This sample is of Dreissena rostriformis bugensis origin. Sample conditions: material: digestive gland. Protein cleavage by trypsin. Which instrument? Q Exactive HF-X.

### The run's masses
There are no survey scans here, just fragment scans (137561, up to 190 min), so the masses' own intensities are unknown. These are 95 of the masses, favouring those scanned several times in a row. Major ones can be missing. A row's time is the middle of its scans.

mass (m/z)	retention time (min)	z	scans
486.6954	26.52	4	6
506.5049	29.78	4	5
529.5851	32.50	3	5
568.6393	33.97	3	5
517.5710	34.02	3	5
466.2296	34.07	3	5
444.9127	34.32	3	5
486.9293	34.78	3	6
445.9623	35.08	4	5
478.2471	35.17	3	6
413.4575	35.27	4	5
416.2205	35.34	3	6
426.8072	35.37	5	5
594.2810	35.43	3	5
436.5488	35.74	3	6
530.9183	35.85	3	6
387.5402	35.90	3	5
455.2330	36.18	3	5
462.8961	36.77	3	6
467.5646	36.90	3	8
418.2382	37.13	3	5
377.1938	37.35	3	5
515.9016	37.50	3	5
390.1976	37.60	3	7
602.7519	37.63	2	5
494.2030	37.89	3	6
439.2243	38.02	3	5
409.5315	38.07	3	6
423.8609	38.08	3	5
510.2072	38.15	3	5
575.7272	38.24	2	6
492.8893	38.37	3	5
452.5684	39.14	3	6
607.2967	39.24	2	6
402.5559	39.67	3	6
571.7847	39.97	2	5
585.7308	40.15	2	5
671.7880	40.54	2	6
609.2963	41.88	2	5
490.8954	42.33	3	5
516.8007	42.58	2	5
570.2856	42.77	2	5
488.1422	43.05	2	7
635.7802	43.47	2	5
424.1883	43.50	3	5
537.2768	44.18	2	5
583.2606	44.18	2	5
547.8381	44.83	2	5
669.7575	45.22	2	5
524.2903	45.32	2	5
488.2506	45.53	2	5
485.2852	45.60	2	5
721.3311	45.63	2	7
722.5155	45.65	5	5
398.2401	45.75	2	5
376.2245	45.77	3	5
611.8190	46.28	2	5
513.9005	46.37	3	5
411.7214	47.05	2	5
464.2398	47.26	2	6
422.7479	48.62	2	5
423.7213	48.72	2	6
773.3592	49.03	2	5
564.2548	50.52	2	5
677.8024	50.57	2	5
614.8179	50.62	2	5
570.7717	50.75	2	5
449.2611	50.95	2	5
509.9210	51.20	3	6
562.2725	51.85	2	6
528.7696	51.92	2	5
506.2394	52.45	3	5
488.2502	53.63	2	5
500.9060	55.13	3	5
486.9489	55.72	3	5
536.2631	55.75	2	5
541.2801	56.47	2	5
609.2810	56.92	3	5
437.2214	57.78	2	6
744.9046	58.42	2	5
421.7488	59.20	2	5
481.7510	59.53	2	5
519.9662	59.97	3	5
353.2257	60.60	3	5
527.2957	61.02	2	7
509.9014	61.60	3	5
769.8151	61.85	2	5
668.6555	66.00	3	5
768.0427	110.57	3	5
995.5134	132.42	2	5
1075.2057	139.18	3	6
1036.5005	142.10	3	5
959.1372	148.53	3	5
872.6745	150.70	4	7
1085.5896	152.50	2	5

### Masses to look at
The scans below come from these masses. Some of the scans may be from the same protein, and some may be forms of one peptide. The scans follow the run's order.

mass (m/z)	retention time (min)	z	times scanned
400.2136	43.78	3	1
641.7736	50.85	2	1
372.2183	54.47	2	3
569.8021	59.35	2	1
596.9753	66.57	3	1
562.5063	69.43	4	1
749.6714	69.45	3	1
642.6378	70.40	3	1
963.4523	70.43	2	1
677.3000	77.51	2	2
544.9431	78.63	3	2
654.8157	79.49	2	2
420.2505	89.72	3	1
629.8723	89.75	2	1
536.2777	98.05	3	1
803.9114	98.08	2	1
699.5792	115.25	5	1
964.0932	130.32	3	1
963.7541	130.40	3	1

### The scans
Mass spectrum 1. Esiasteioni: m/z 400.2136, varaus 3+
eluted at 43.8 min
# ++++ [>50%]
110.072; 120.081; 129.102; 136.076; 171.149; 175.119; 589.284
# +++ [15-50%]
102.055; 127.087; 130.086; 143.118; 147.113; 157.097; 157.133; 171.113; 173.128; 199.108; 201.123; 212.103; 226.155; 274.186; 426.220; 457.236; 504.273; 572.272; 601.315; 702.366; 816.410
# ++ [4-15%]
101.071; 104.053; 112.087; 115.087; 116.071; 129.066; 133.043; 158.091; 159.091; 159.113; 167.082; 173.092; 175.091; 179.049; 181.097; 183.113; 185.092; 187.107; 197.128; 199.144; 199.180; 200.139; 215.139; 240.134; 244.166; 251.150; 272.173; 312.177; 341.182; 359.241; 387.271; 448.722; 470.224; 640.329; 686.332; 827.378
Top candidate: VVSPNIYNHR
Match probability: 0.99
Peaks accounted for: 110.07 = immonium H | 112.09 = immonium R-NH3 | 136.08 = immonium Y | 158.09 = y1-NH3 | 171.15 = a2 | 175.12 = y1 | 199.14 = b2 | 312.18 = y2 | 426.22 = y3 | 448.72 = y7-NH3++ | 457.24 = y7++ | 589.28 = y4 | 702.37 = y5 | 816.41 = y6

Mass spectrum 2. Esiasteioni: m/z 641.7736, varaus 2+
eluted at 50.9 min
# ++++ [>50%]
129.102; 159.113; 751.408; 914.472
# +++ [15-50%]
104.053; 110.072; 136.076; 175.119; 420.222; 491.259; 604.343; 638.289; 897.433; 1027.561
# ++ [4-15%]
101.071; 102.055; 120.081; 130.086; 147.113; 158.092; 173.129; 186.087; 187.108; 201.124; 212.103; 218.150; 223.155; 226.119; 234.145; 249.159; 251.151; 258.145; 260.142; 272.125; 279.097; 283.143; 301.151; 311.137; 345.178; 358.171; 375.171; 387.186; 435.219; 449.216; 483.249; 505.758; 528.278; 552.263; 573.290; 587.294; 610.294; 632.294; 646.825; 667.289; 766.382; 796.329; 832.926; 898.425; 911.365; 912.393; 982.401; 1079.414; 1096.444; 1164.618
Top candidate: SVNADEDFEEK
Match probability: 0.99
Peaks accounted for: 102.06 = immonium E | 120.08 = immonium F | 129.10 = y1-H2O | 130.09 = y1-NH3 | 147.11 = y1 | 159.11 = a2 | 187.11 = b2 | 258.15 = y2-H2O | 283.14 = b3-H2O | 301.15 = b3 | 387.19 = y3-H2O | 552.26 = y4 | 667.29 = y5 | 796.33 = y6 | 911.37 = y7 | 982.40 = y8 | 1079.41 = y9-NH3 | 1096.44 = y9
Likely co-fragmented peptide: MKDKQEHIYFIAGTSR (3+), giving 175.12 = y1 | 260.14 = b2 | 375.17 = b3 | 420.22 = y4 | 491.26 = y5 | 604.34 = y6 | 751.41 = y7 | 914.47 = y8 | 1027.56 = y9 | 1164.62 = y10

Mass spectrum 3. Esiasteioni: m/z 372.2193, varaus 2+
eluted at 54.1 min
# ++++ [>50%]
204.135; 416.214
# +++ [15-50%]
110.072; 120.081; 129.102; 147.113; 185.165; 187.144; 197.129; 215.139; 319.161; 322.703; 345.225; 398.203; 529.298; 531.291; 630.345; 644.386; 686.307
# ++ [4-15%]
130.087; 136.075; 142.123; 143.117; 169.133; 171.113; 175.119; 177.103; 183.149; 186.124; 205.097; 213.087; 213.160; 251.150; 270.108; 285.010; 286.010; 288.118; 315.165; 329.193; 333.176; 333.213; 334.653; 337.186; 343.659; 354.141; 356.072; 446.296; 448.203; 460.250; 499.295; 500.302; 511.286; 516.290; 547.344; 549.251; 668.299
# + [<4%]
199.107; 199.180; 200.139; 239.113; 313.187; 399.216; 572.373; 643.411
Top candidate: ITLPDGK
Match probability: 0.99
Peaks accounted for: 129.10 = y1-H2O | 130.09 = y1-NH3 | 147.11 = y1 | 186.12 = y2-H2O | 187.14 = a2 | 197.13 = b2-H2O | 204.14 = y2 | 213.09 = internal-PD | 215.14 = b2 | 270.11 = internal-PDG | 319.16 = y3 | 398.20 = y4-H2O | 416.21 = y4 | 511.29 = y5-H2O | 529.30 = y5 | 630.35 = y6
Likely co-fragmented peptide: IGFIHTDEGK (3+), giving 171.11 = b2 | 333.18 = y3 | 448.20 = y4 | 549.25 = y5 | 686.31 = y6

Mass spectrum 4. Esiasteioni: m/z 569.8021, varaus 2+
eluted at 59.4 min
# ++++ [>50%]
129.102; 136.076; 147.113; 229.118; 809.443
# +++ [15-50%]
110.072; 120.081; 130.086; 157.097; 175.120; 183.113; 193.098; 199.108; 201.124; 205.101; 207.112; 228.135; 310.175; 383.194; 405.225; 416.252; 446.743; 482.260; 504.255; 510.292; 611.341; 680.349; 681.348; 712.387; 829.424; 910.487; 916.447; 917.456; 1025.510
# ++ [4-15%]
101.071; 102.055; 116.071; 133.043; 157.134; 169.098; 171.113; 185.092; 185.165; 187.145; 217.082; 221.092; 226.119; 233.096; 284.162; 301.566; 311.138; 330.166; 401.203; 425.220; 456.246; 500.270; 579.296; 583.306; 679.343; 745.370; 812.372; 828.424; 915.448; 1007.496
Top candidate: none found

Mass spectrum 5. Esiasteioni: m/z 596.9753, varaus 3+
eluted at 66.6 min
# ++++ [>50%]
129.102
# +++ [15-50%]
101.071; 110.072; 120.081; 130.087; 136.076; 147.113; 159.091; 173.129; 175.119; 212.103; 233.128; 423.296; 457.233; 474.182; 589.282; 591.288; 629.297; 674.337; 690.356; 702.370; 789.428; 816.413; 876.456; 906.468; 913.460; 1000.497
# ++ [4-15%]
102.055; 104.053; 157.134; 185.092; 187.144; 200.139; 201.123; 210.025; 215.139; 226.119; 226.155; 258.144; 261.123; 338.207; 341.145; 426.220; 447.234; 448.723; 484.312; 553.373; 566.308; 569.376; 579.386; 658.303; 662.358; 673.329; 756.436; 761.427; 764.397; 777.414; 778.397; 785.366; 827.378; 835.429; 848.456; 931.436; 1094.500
Relative to scan 1, the neutral mass is about 590.29 Da heavier. Shared peaks include scan 1's y1, y3, y4, y5, y6 and y7++. Shifted by that mass: scan 1's b2 to 789.43 (b7 here).
Top candidate: RGFTEVVSPNIYNHR
Match probability: 0.99
Peaks accounted for: 102.06 = immonium E | 110.07 = immonium H | 120.08 = immonium F | 136.08 = immonium Y | 175.12 = y1 | 426.22 = y3 | 448.72 = y7-NH3++ | 457.23 = y7++ | 589.28 = y4 | 591.29 = b5 | 662.36 = a6 | 673.33 = b6-NH3 | 690.36 = b6 | 702.37 = y5 | 761.43 = a7 | 789.43 = b7 | 816.41 = y6 | 848.46 = a8 | 876.46 = b8 | 913.46 = y7 | 1000.50 = y8

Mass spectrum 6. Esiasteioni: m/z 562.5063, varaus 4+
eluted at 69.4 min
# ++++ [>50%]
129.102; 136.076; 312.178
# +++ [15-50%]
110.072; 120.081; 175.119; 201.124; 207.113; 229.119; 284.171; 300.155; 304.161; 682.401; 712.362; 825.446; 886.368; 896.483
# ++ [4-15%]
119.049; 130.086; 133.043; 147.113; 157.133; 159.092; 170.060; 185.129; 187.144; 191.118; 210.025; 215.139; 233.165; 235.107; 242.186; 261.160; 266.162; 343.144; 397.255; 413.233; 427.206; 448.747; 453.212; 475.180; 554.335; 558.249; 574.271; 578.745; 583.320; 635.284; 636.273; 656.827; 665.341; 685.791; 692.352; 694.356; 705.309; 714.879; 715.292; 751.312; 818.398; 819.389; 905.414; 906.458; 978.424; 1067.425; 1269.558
Top candidate: YALKPMNC[+57.0215]PGHC[+57.0215]LMFDHR
Match probability: 0.99
Peaks accounted for: 110.07 = immonium H | 120.08 = immonium F | 133.04 = immonium C(cam) | 136.08 = immonium Y | 175.12 = y1 | 207.11 = a2 | 235.11 = b2 | 312.18 = y2 | 343.14 = internal-PMN | 427.21 = y3 | 558.25 = y8++ | 574.27 = y4 | 705.31 = y5 | 715.29 = y11++ | 818.40 = y6 | 886.37 = y14++ | 978.42 = y7 | 1269.56 = y10

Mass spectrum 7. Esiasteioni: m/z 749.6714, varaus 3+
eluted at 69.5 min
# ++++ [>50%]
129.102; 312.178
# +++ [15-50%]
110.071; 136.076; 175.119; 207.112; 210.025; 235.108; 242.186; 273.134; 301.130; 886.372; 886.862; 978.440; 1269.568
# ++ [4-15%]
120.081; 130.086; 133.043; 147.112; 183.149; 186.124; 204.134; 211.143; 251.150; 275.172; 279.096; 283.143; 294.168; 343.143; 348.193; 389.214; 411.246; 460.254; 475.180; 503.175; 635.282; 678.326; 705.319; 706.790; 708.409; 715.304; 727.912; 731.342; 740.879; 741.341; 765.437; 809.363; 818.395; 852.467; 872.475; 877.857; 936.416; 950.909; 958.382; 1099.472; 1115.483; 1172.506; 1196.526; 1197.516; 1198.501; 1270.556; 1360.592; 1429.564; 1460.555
Same neutral mass as scan 6, in a different charge state and at about the same time. Recurring here: that scan's b2, y1, y2, y5, y6 and y14++.
Top candidate: YALKPMNC[+57.0215]PGHC[+57.0215]LMFDHR
Match probability: 0.99
Peaks accounted for: 110.07 = immonium H | 120.08 = immonium F | 133.04 = immonium C(cam) | 136.08 = immonium Y | 175.12 = y1 | 207.11 = a2 | 235.11 = b2 | 242.19 = internal-LK | 294.17 = y2-H2O | 312.18 = y2 | 343.14 = internal-PMN | 348.19 = b3 | 503.18 = internal-PMNC[+57.0215] | 635.28 = y10++ | 705.32 = y5 | 706.79 = b12-NH3++ | 715.30 = b12++ | 818.40 = y6 | 877.86 = y14-NH3++ | 886.37 = y14++ | 978.44 = b8 | 1115.48 = y8 | 1172.51 = y9 | 1269.57 = b11 | 1429.56 = y11
Likely co-fragmented peptide: HYGSGWMSMANAGK (2+), giving 147.11 = y1 | 204.13 = y2 | 275.17 = y3 | 301.13 = b2 | 389.21 = y4 | 678.33 = y7 | 809.36 = y8

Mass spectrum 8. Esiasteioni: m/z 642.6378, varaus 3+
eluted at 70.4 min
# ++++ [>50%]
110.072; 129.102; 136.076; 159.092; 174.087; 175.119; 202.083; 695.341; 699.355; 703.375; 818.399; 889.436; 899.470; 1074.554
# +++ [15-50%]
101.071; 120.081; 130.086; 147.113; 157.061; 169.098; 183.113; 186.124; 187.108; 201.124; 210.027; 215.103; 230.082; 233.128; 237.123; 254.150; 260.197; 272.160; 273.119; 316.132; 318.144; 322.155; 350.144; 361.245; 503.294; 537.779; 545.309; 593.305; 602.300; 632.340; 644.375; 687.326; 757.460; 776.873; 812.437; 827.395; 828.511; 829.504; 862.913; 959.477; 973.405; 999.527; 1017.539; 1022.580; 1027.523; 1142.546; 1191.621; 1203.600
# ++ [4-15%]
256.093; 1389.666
Top candidate: NSATYWEGKADAESLQR
Match probability: 0.99
Peaks accounted for: 101.07 = immonium Q | 136.08 = immonium Y | 159.09 = immonium W | 174.09 = a2 | 175.12 = y1 | 183.11 = internal-SL-H2O | 186.12 = internal-GK | 201.12 = internal-SL | 202.08 = b2 | 256.09 = b3-NH3 | 273.12 = b3 | 316.13 = internal-WE | 503.29 = y4 | 537.78 = y10++ | 593.31 = y11-H2O++ | 602.30 = y11++ | 632.34 = y5 | 695.34 = y12++ | 703.38 = y6 | 776.87 = y13++ | 818.40 = y7 | 827.40 = y14++ | 862.91 = y15++ | 889.44 = y8 | 999.53 = y9-H2O | 1017.54 = y9 | 1074.55 = y10 | 1203.60 = y11 | 1389.67 = y12

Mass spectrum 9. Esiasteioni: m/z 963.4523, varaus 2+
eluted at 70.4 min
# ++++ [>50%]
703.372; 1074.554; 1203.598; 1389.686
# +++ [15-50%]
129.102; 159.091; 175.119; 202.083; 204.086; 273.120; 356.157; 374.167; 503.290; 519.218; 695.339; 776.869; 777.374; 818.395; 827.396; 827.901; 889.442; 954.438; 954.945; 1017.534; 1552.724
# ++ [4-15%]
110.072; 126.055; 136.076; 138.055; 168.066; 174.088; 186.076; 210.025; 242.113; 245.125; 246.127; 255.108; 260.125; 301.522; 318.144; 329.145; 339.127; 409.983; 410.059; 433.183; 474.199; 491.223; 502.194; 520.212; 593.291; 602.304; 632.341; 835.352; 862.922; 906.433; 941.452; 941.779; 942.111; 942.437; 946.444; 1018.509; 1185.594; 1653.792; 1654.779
Same neutral mass as scan 8, in a different charge state and at about the same time. The peaks in common include that scan's y10, y11, y11++, y12, y12++, y13++, y14++ and y15++.
Top candidate: NSATYWEGKADAESLQR
Match probability: 0.99
Peaks accounted for: 136.08 = immonium Y | 159.09 = immonium W | 174.09 = a2 | 175.12 = y1 | 202.08 = b2 | 242.11 = internal-SAT-H2O | 245.13 = a3 | 255.11 = b3-H2O | 260.13 = internal-SAT | 273.12 = b3 | 356.16 = b4-H2O | 374.17 = b4 | 503.29 = y4 | 519.22 = b5-H2O | 520.21 = b5-NH3 | 593.29 = y11-H2O++ | 602.30 = y11++ | 632.34 = y5 | 695.34 = y12++ | 703.37 = y6 | 776.87 = y13++ | 777.37 = y13++ M+1 | 818.40 = y7 | 827.40 = y14++ | 827.90 = y14++ M+1 | 862.92 = y15++ | 889.44 = y8 | 906.43 = y16++ | 954.44 = p-H2O++ | 954.95 = p-NH3++ | 1017.53 = y9 | 1074.55 = y10 | 1185.59 = y11-H2O | 1203.60 = y11 | 1389.69 = y12 | 1552.72 = y13 | 1653.79 = y14

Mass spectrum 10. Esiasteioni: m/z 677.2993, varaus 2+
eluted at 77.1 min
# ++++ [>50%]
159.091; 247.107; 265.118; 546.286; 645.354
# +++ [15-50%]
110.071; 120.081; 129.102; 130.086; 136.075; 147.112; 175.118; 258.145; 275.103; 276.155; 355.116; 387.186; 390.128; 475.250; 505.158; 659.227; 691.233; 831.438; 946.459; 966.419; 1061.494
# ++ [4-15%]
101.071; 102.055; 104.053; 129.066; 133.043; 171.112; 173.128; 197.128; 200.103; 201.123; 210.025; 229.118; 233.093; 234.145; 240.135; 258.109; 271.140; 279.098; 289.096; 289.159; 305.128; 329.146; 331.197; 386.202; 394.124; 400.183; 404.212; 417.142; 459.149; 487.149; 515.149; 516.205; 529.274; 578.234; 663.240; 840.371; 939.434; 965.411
Top candidate: EYDDWVAAQEK
Match probability: 0.99
Peaks accounted for: 101.07 = immonium Q | 102.06 = a1 | 129.10 = y1-H2O | 130.09 = y1-NH3 | 136.08 = immonium Y | 147.11 = y1 | 159.09 = immonium W | 171.11 = internal-VA | 200.10 = internal-AQ | 258.11 = internal-QE | 258.15 = y2-H2O | 265.12 = a2 | 271.14 = internal-AAQ | 275.10 = b2-H2O | 276.16 = y2 | 279.10 = internal-YD | 329.15 = internal-AQE | 386.20 = y3-H2O | 387.19 = y3-NH3 | 390.13 = b3-H2O | 394.12 = internal-YDD | 400.18 = internal-AAQE | 404.21 = y3 | 417.14 = internal-DDW | 475.25 = y4 | 505.16 = b4-H2O | 516.21 = internal-DDWV | 546.29 = y5 | 645.35 = y6 | 691.23 = b5-H2O | 831.44 = y7 | 946.46 = y8 | 1061.49 = y9

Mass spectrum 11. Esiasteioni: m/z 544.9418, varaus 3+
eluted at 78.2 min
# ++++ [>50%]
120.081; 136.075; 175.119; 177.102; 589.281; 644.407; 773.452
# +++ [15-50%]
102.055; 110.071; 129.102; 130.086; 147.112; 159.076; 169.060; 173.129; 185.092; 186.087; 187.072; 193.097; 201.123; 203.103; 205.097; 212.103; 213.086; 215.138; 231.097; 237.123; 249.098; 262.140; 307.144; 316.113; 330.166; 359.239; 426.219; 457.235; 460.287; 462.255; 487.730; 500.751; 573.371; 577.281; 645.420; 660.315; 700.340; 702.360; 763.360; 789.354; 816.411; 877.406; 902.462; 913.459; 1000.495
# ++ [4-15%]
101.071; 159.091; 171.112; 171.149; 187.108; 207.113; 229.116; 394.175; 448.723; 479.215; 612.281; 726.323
Against scan 5, this peptide measures about 156.10 Da lighter. The peaks in common include that scan's y1, y3, y4, y5, y6, y7, y7++ and y8.
Top candidate: GFTEVVSPNIYNHR
Match probability: 0.99
Peaks accounted for: 102.06 = immonium E | 110.07 = immonium H | 120.08 = immonium F | 136.08 = immonium Y | 175.12 = y1 | 177.10 = a2 | 205.10 = b2 | 330.17 = internal-TEV | 426.22 = y3 | 448.72 = y7-NH3++ | 457.24 = y7++ | 500.75 = y8++ | 589.28 = y4 | 702.36 = y5 | 816.41 = y6 | 913.46 = y7 | 1000.50 = y8

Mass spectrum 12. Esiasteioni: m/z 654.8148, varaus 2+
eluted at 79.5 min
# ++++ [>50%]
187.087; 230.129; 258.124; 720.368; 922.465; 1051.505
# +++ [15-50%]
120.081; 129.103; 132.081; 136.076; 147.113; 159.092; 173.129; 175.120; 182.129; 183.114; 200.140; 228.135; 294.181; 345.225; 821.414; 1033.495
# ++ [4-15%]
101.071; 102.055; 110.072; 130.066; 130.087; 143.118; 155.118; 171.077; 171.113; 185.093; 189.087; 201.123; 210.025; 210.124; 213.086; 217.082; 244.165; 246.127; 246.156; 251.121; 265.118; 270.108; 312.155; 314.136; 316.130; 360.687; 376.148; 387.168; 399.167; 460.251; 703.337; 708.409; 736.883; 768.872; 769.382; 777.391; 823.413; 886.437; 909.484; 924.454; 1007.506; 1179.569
Top candidate: AWETTPYDVAR
Match probability: 0.99
Peaks accounted for: 102.06 = immonium E | 136.08 = immonium Y | 143.12 = internal-VA-CO | 159.09 = immonium W | 171.11 = internal-VA | 175.12 = y1 | 230.13 = a2 | 246.16 = y2 | 258.12 = b2 | 316.13 = internal-WE | 345.23 = y3 | 360.69 = y6++ | 376.15 = internal-PYD | 387.17 = b3 | 460.25 = y4 | 703.34 = y6-NH3 | 720.37 = y6 | 821.41 = y7 | 922.47 = y8 | 1033.50 = y9-H2O | 1051.51 = y9

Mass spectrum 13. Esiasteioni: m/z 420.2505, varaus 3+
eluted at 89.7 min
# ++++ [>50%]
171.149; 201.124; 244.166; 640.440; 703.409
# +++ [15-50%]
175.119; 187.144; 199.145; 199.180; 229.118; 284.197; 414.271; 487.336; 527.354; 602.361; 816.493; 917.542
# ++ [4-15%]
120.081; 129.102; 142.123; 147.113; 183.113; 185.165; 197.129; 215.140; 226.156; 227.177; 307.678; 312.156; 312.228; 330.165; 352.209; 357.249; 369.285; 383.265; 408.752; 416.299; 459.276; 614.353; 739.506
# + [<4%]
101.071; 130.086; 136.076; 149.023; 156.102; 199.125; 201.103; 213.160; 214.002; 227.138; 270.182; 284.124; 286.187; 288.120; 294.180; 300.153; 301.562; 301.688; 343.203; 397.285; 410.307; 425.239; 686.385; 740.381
Top candidate: IDITITDALKR
Match probability: 0.99
Peaks accounted for: 175.12 = y1 | 201.12 = a2 | 229.12 = b2 | 286.19 = y2-NH3 | 288.12 = internal-TDA | 300.15 = internal-DAL | 301.69 = y5++ | 312.16 = internal-DIT-H2O | 330.17 = internal-DIT | 343.20 = y6-H2O++ | 352.21 = y6++ | 408.75 = y7++ | 416.30 = y3 | 425.24 = b4-H2O | 459.28 = y8++ | 487.34 = y4 | 602.36 = y5 | 686.39 = y6-NH3 | 703.41 = y6 | 816.49 = y7 | 917.54 = y8

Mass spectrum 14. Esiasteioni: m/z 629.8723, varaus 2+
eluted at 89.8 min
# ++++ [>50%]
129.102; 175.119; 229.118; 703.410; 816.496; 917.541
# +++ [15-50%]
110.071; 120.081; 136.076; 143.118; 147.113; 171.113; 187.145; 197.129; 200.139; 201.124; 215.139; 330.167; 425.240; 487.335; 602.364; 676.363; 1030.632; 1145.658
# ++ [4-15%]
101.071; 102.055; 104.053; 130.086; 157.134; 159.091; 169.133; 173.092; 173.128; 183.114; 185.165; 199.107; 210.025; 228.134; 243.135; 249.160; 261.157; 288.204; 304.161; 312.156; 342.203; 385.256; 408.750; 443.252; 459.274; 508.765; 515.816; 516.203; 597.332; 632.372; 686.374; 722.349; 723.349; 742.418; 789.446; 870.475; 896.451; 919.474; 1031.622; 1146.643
The same neutral mass as scan 13, at another charge and at about the same time. Recurring here: scan 13's y1, y4, y5, y6, y7, y7++, y8 and y8++.
Top candidate: IDITITDALKR
Match probability: 0.99
Peaks accounted for: 175.12 = y1 | 187.15 = internal-IT-CO | 197.13 = internal-IT-H2O | 201.12 = a2 | 215.14 = internal-IT | 229.12 = b2 | 312.16 = internal-DIT-H2O | 330.17 = internal-DIT | 342.20 = b3 | 408.75 = y7++ | 425.24 = b4-H2O | 443.25 = b4 | 459.27 = y8++ | 487.34 = y4 | 515.82 = y9++ | 602.36 = y5 | 703.41 = y6 | 816.50 = y7 | 917.54 = y8 | 1030.63 = y9 | 1145.66 = y10

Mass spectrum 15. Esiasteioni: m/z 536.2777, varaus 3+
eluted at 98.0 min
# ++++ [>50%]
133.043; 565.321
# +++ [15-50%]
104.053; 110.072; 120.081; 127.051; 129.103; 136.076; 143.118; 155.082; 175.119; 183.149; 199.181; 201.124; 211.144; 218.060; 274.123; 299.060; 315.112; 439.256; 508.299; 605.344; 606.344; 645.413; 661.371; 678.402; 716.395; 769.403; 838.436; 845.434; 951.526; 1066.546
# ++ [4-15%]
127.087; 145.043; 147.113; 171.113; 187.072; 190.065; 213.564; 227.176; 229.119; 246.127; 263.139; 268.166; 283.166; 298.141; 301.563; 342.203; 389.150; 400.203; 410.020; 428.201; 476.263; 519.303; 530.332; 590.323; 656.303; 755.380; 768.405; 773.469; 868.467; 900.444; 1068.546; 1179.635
Top candidate: C[+57.0215]GPLIDLC[+57.0215]LGPHVR
Match probability: 0.99
Peaks accounted for: 110.07 = immonium H | 127.09 = internal-GP-CO | 133.04 = a1 | 143.12 = internal-LG-CO | 155.08 = internal-GP | 171.11 = internal-LG | 175.12 = y1 | 183.15 = internal-PL-CO | 190.07 = a2 | 199.18 = internal-LI-CO | 201.12 = internal-ID-CO | 211.14 = internal-PL | 218.06 = b2 | 227.18 = internal-LI | 229.12 = internal-ID | 246.13 = internal-LC[+57.0215]-CO | 268.17 = internal-GPL | 274.12 = internal-LC[+57.0215] | 283.17 = y5++ | 315.11 = b3 | 342.20 = internal-LID | 389.15 = internal-DLC[+57.0215] | 400.20 = a4 | 428.20 = b4 | 439.26 = internal-PLID | 476.26 = y8++ | 508.30 = y4 | 565.32 = y5 | 590.32 = y10++ | 656.30 = b6 | 661.37 = y6-NH3 | 678.40 = y6 | 769.40 = b7 | 838.44 = y7 | 951.53 = y8 | 1066.55 = y9 | 1179.64 = y10

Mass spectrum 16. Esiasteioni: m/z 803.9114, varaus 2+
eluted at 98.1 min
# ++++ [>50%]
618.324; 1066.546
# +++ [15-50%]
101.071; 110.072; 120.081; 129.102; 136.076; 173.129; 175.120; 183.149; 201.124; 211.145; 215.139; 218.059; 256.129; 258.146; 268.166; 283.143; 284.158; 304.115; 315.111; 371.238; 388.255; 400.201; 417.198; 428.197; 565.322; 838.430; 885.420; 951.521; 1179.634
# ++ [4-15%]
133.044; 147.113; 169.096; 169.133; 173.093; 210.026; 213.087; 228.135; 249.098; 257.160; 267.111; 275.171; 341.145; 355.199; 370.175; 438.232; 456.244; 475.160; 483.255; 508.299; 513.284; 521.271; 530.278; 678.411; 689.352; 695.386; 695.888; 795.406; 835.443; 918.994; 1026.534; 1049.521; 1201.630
The same neutral mass as scan 15, in a different charge state and at about the same time. The peaks in common include scan 15's y1, y4, y5, y6, y7, y8, y9 and y10.
Top candidate: C[+57.0215]GPLIDLC[+57.0215]LGPHVR
Match probability: 0.99
Peaks accounted for: 110.07 = immonium H | 133.04 = a1 | 175.12 = y1 | 218.06 = b2 | 257.16 = y2-NH3 | 268.17 = internal-GPL | 315.11 = b3 | 400.20 = a4 | 428.20 = b4 | 508.30 = y4 | 565.32 = y5 | 678.41 = y6 | 695.39 = y12++ | 695.89 = y12++ M+1 | 795.41 = p-NH3++ | 838.43 = y7 | 951.52 = y8 | 1049.52 = y9-NH3 | 1066.55 = y9 | 1179.63 = y10

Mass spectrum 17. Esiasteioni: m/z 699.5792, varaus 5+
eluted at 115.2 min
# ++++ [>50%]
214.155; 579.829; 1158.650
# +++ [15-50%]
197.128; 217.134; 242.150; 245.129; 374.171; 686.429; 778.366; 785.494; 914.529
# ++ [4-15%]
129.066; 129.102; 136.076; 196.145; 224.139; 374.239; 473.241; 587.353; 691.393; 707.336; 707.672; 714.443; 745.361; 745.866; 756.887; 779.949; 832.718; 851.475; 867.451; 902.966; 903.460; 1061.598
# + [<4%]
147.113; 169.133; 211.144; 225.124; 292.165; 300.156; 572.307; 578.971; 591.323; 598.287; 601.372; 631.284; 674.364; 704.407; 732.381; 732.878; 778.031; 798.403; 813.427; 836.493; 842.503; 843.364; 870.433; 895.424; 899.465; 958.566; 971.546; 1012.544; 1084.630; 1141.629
Top candidate: unassigned

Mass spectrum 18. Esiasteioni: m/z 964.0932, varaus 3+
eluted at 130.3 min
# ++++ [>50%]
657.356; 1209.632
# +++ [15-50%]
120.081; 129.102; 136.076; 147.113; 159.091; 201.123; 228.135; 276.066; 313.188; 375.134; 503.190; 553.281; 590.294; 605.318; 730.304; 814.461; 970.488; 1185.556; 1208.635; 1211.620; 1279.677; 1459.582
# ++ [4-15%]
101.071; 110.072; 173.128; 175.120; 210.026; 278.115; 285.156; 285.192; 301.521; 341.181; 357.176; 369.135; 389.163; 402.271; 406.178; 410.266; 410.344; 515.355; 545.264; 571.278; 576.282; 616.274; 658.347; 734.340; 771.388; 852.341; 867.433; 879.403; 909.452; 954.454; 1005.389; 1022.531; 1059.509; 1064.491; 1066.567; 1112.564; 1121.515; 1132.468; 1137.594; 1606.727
Top candidate: C[+57.0215]DVQIMLDVLGADPTEQAC[+57.0215]EAEC[+57.0215]HK at M+1
Match probability: 0.85
Peaks accounted for: 101.07 = immonium Q | 110.07 = immonium H | 129.10 = y1-H2O | 147.11 = y1 | 276.07 = b2 | 375.13 = b3 | 503.19 = b4 | 616.27 = b5 | 730.30 = y12++ | 1132.47 = y9 | 1459.58 = y12

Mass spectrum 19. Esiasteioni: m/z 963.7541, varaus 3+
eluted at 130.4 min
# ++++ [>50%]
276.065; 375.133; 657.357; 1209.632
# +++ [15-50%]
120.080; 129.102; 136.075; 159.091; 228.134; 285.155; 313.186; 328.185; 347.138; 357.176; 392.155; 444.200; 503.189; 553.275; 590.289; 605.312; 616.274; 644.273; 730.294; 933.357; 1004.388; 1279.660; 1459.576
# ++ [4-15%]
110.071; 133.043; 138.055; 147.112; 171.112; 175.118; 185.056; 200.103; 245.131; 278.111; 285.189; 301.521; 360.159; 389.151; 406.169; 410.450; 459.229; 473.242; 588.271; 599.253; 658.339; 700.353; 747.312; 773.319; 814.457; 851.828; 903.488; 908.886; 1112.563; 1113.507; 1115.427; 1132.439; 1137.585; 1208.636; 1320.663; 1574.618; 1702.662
Top candidate: C[+57.0215]DVQIMLDVLGADPTEQAC[+57.0215]EAEC[+57.0215]HK
Match probability: 0.99
Peaks accounted for: 110.07 = immonium H | 129.10 = y1-H2O | 133.04 = a1 | 147.11 = y1 | 276.07 = b2 | 328.19 = internal-LDV | 347.14 = a3 | 357.18 = internal-LGAD | 360.16 = internal-MLD | 375.13 = b3 | 444.20 = y3 | 473.24 = internal-IMLD | 503.19 = b4 | 599.25 = b5-NH3 | 616.27 = b5 | 644.27 = y5 | 730.29 = y12++ | 747.31 = b6 | 773.32 = y6 | 851.83 = y15++ | 933.36 = y7 | 1004.39 = y8 | 1115.43 = y9-NH3 | 1132.44 = y9 | 1459.58 = y12 | 1574.62 = y13 | 1702.66 = y15

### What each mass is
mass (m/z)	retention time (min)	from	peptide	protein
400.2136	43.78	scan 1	VVSPNIYNHR	threonine--tRNA ligase (A0A9D4DAY6)
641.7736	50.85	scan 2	SVNADEDFEEK	threonine--tRNA ligase (A0A9D4DAY6)
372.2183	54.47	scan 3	ITLPDGK	threonine--tRNA ligase (A0A9D4DAY6)
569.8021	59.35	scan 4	no label	-
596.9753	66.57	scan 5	RGFTEVVSPNIYNHR	threonine--tRNA ligase (A0A9D4DAY6)
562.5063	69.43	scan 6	YALKPMNC[+57.0215]PGHC[+57.0215]LMFDHR	threonine--tRNA ligase (A0A9D4DAY6)
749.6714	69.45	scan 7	YALKPMNC[+57.0215]PGHC[+57.0215]LMFDHR	threonine--tRNA ligase (A0A9D4DAY6)
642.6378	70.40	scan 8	NSATYWEGKADAESLQR	threonine--tRNA ligase (A0A9D4DAY6)
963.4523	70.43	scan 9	NSATYWEGKADAESLQR	threonine--tRNA ligase (A0A9D4DAY6)
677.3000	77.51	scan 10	EYDDWVAAQEK	threonine--tRNA ligase (A0A9D4DAY6)
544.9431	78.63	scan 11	GFTEVVSPNIYNHR	threonine--tRNA ligase (A0A9D4DAY6)
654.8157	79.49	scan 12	AWETTPYDVAR	threonine--tRNA ligase (A0A9D4DAY6)
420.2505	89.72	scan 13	IDITITDALKR	threonine--tRNA ligase (A0A9D4DAY6)
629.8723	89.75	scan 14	IDITITDALKR	threonine--tRNA ligase (A0A9D4DAY6)
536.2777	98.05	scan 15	C[+57.0215]GPLIDLC[+57.0215]LGPHVR	threonine--tRNA ligase (A0A9D4DAY6)
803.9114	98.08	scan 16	C[+57.0215]GPLIDLC[+57.0215]LGPHVR	threonine--tRNA ligase (A0A9D4DAY6)
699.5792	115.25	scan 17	no label	-
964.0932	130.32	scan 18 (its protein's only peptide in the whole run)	C[+57.0215]DVQIMLDVLGADPTEQAC[+57.0215]EAEC[+57.0215]HK at M+1	Uncharacterized protein (A0A9D4C0L7) (rests on one peptide)
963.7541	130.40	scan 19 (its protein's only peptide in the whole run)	C[+57.0215]DVQIMLDVLGADPTEQAC[+57.0215]EAEC[+57.0215]HK	Uncharacterized protein (A0A9D4C0L7) (rests on one peptide)

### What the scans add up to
- Scans 1, 2, 3, 5, 6, 7, 8, 9, 10, 11, 12, 13, 14, 15 and 16: 11 peptides of threonine--tRNA ligase (DPMN_048285, A0A9D4DAY6, Dreissena polymorpha). These scans cover residues 45-55, 60-66, 72-82, 228-241, 254-270, 341-355, 380-397, 518-528 and 691-701 of its 703 residues.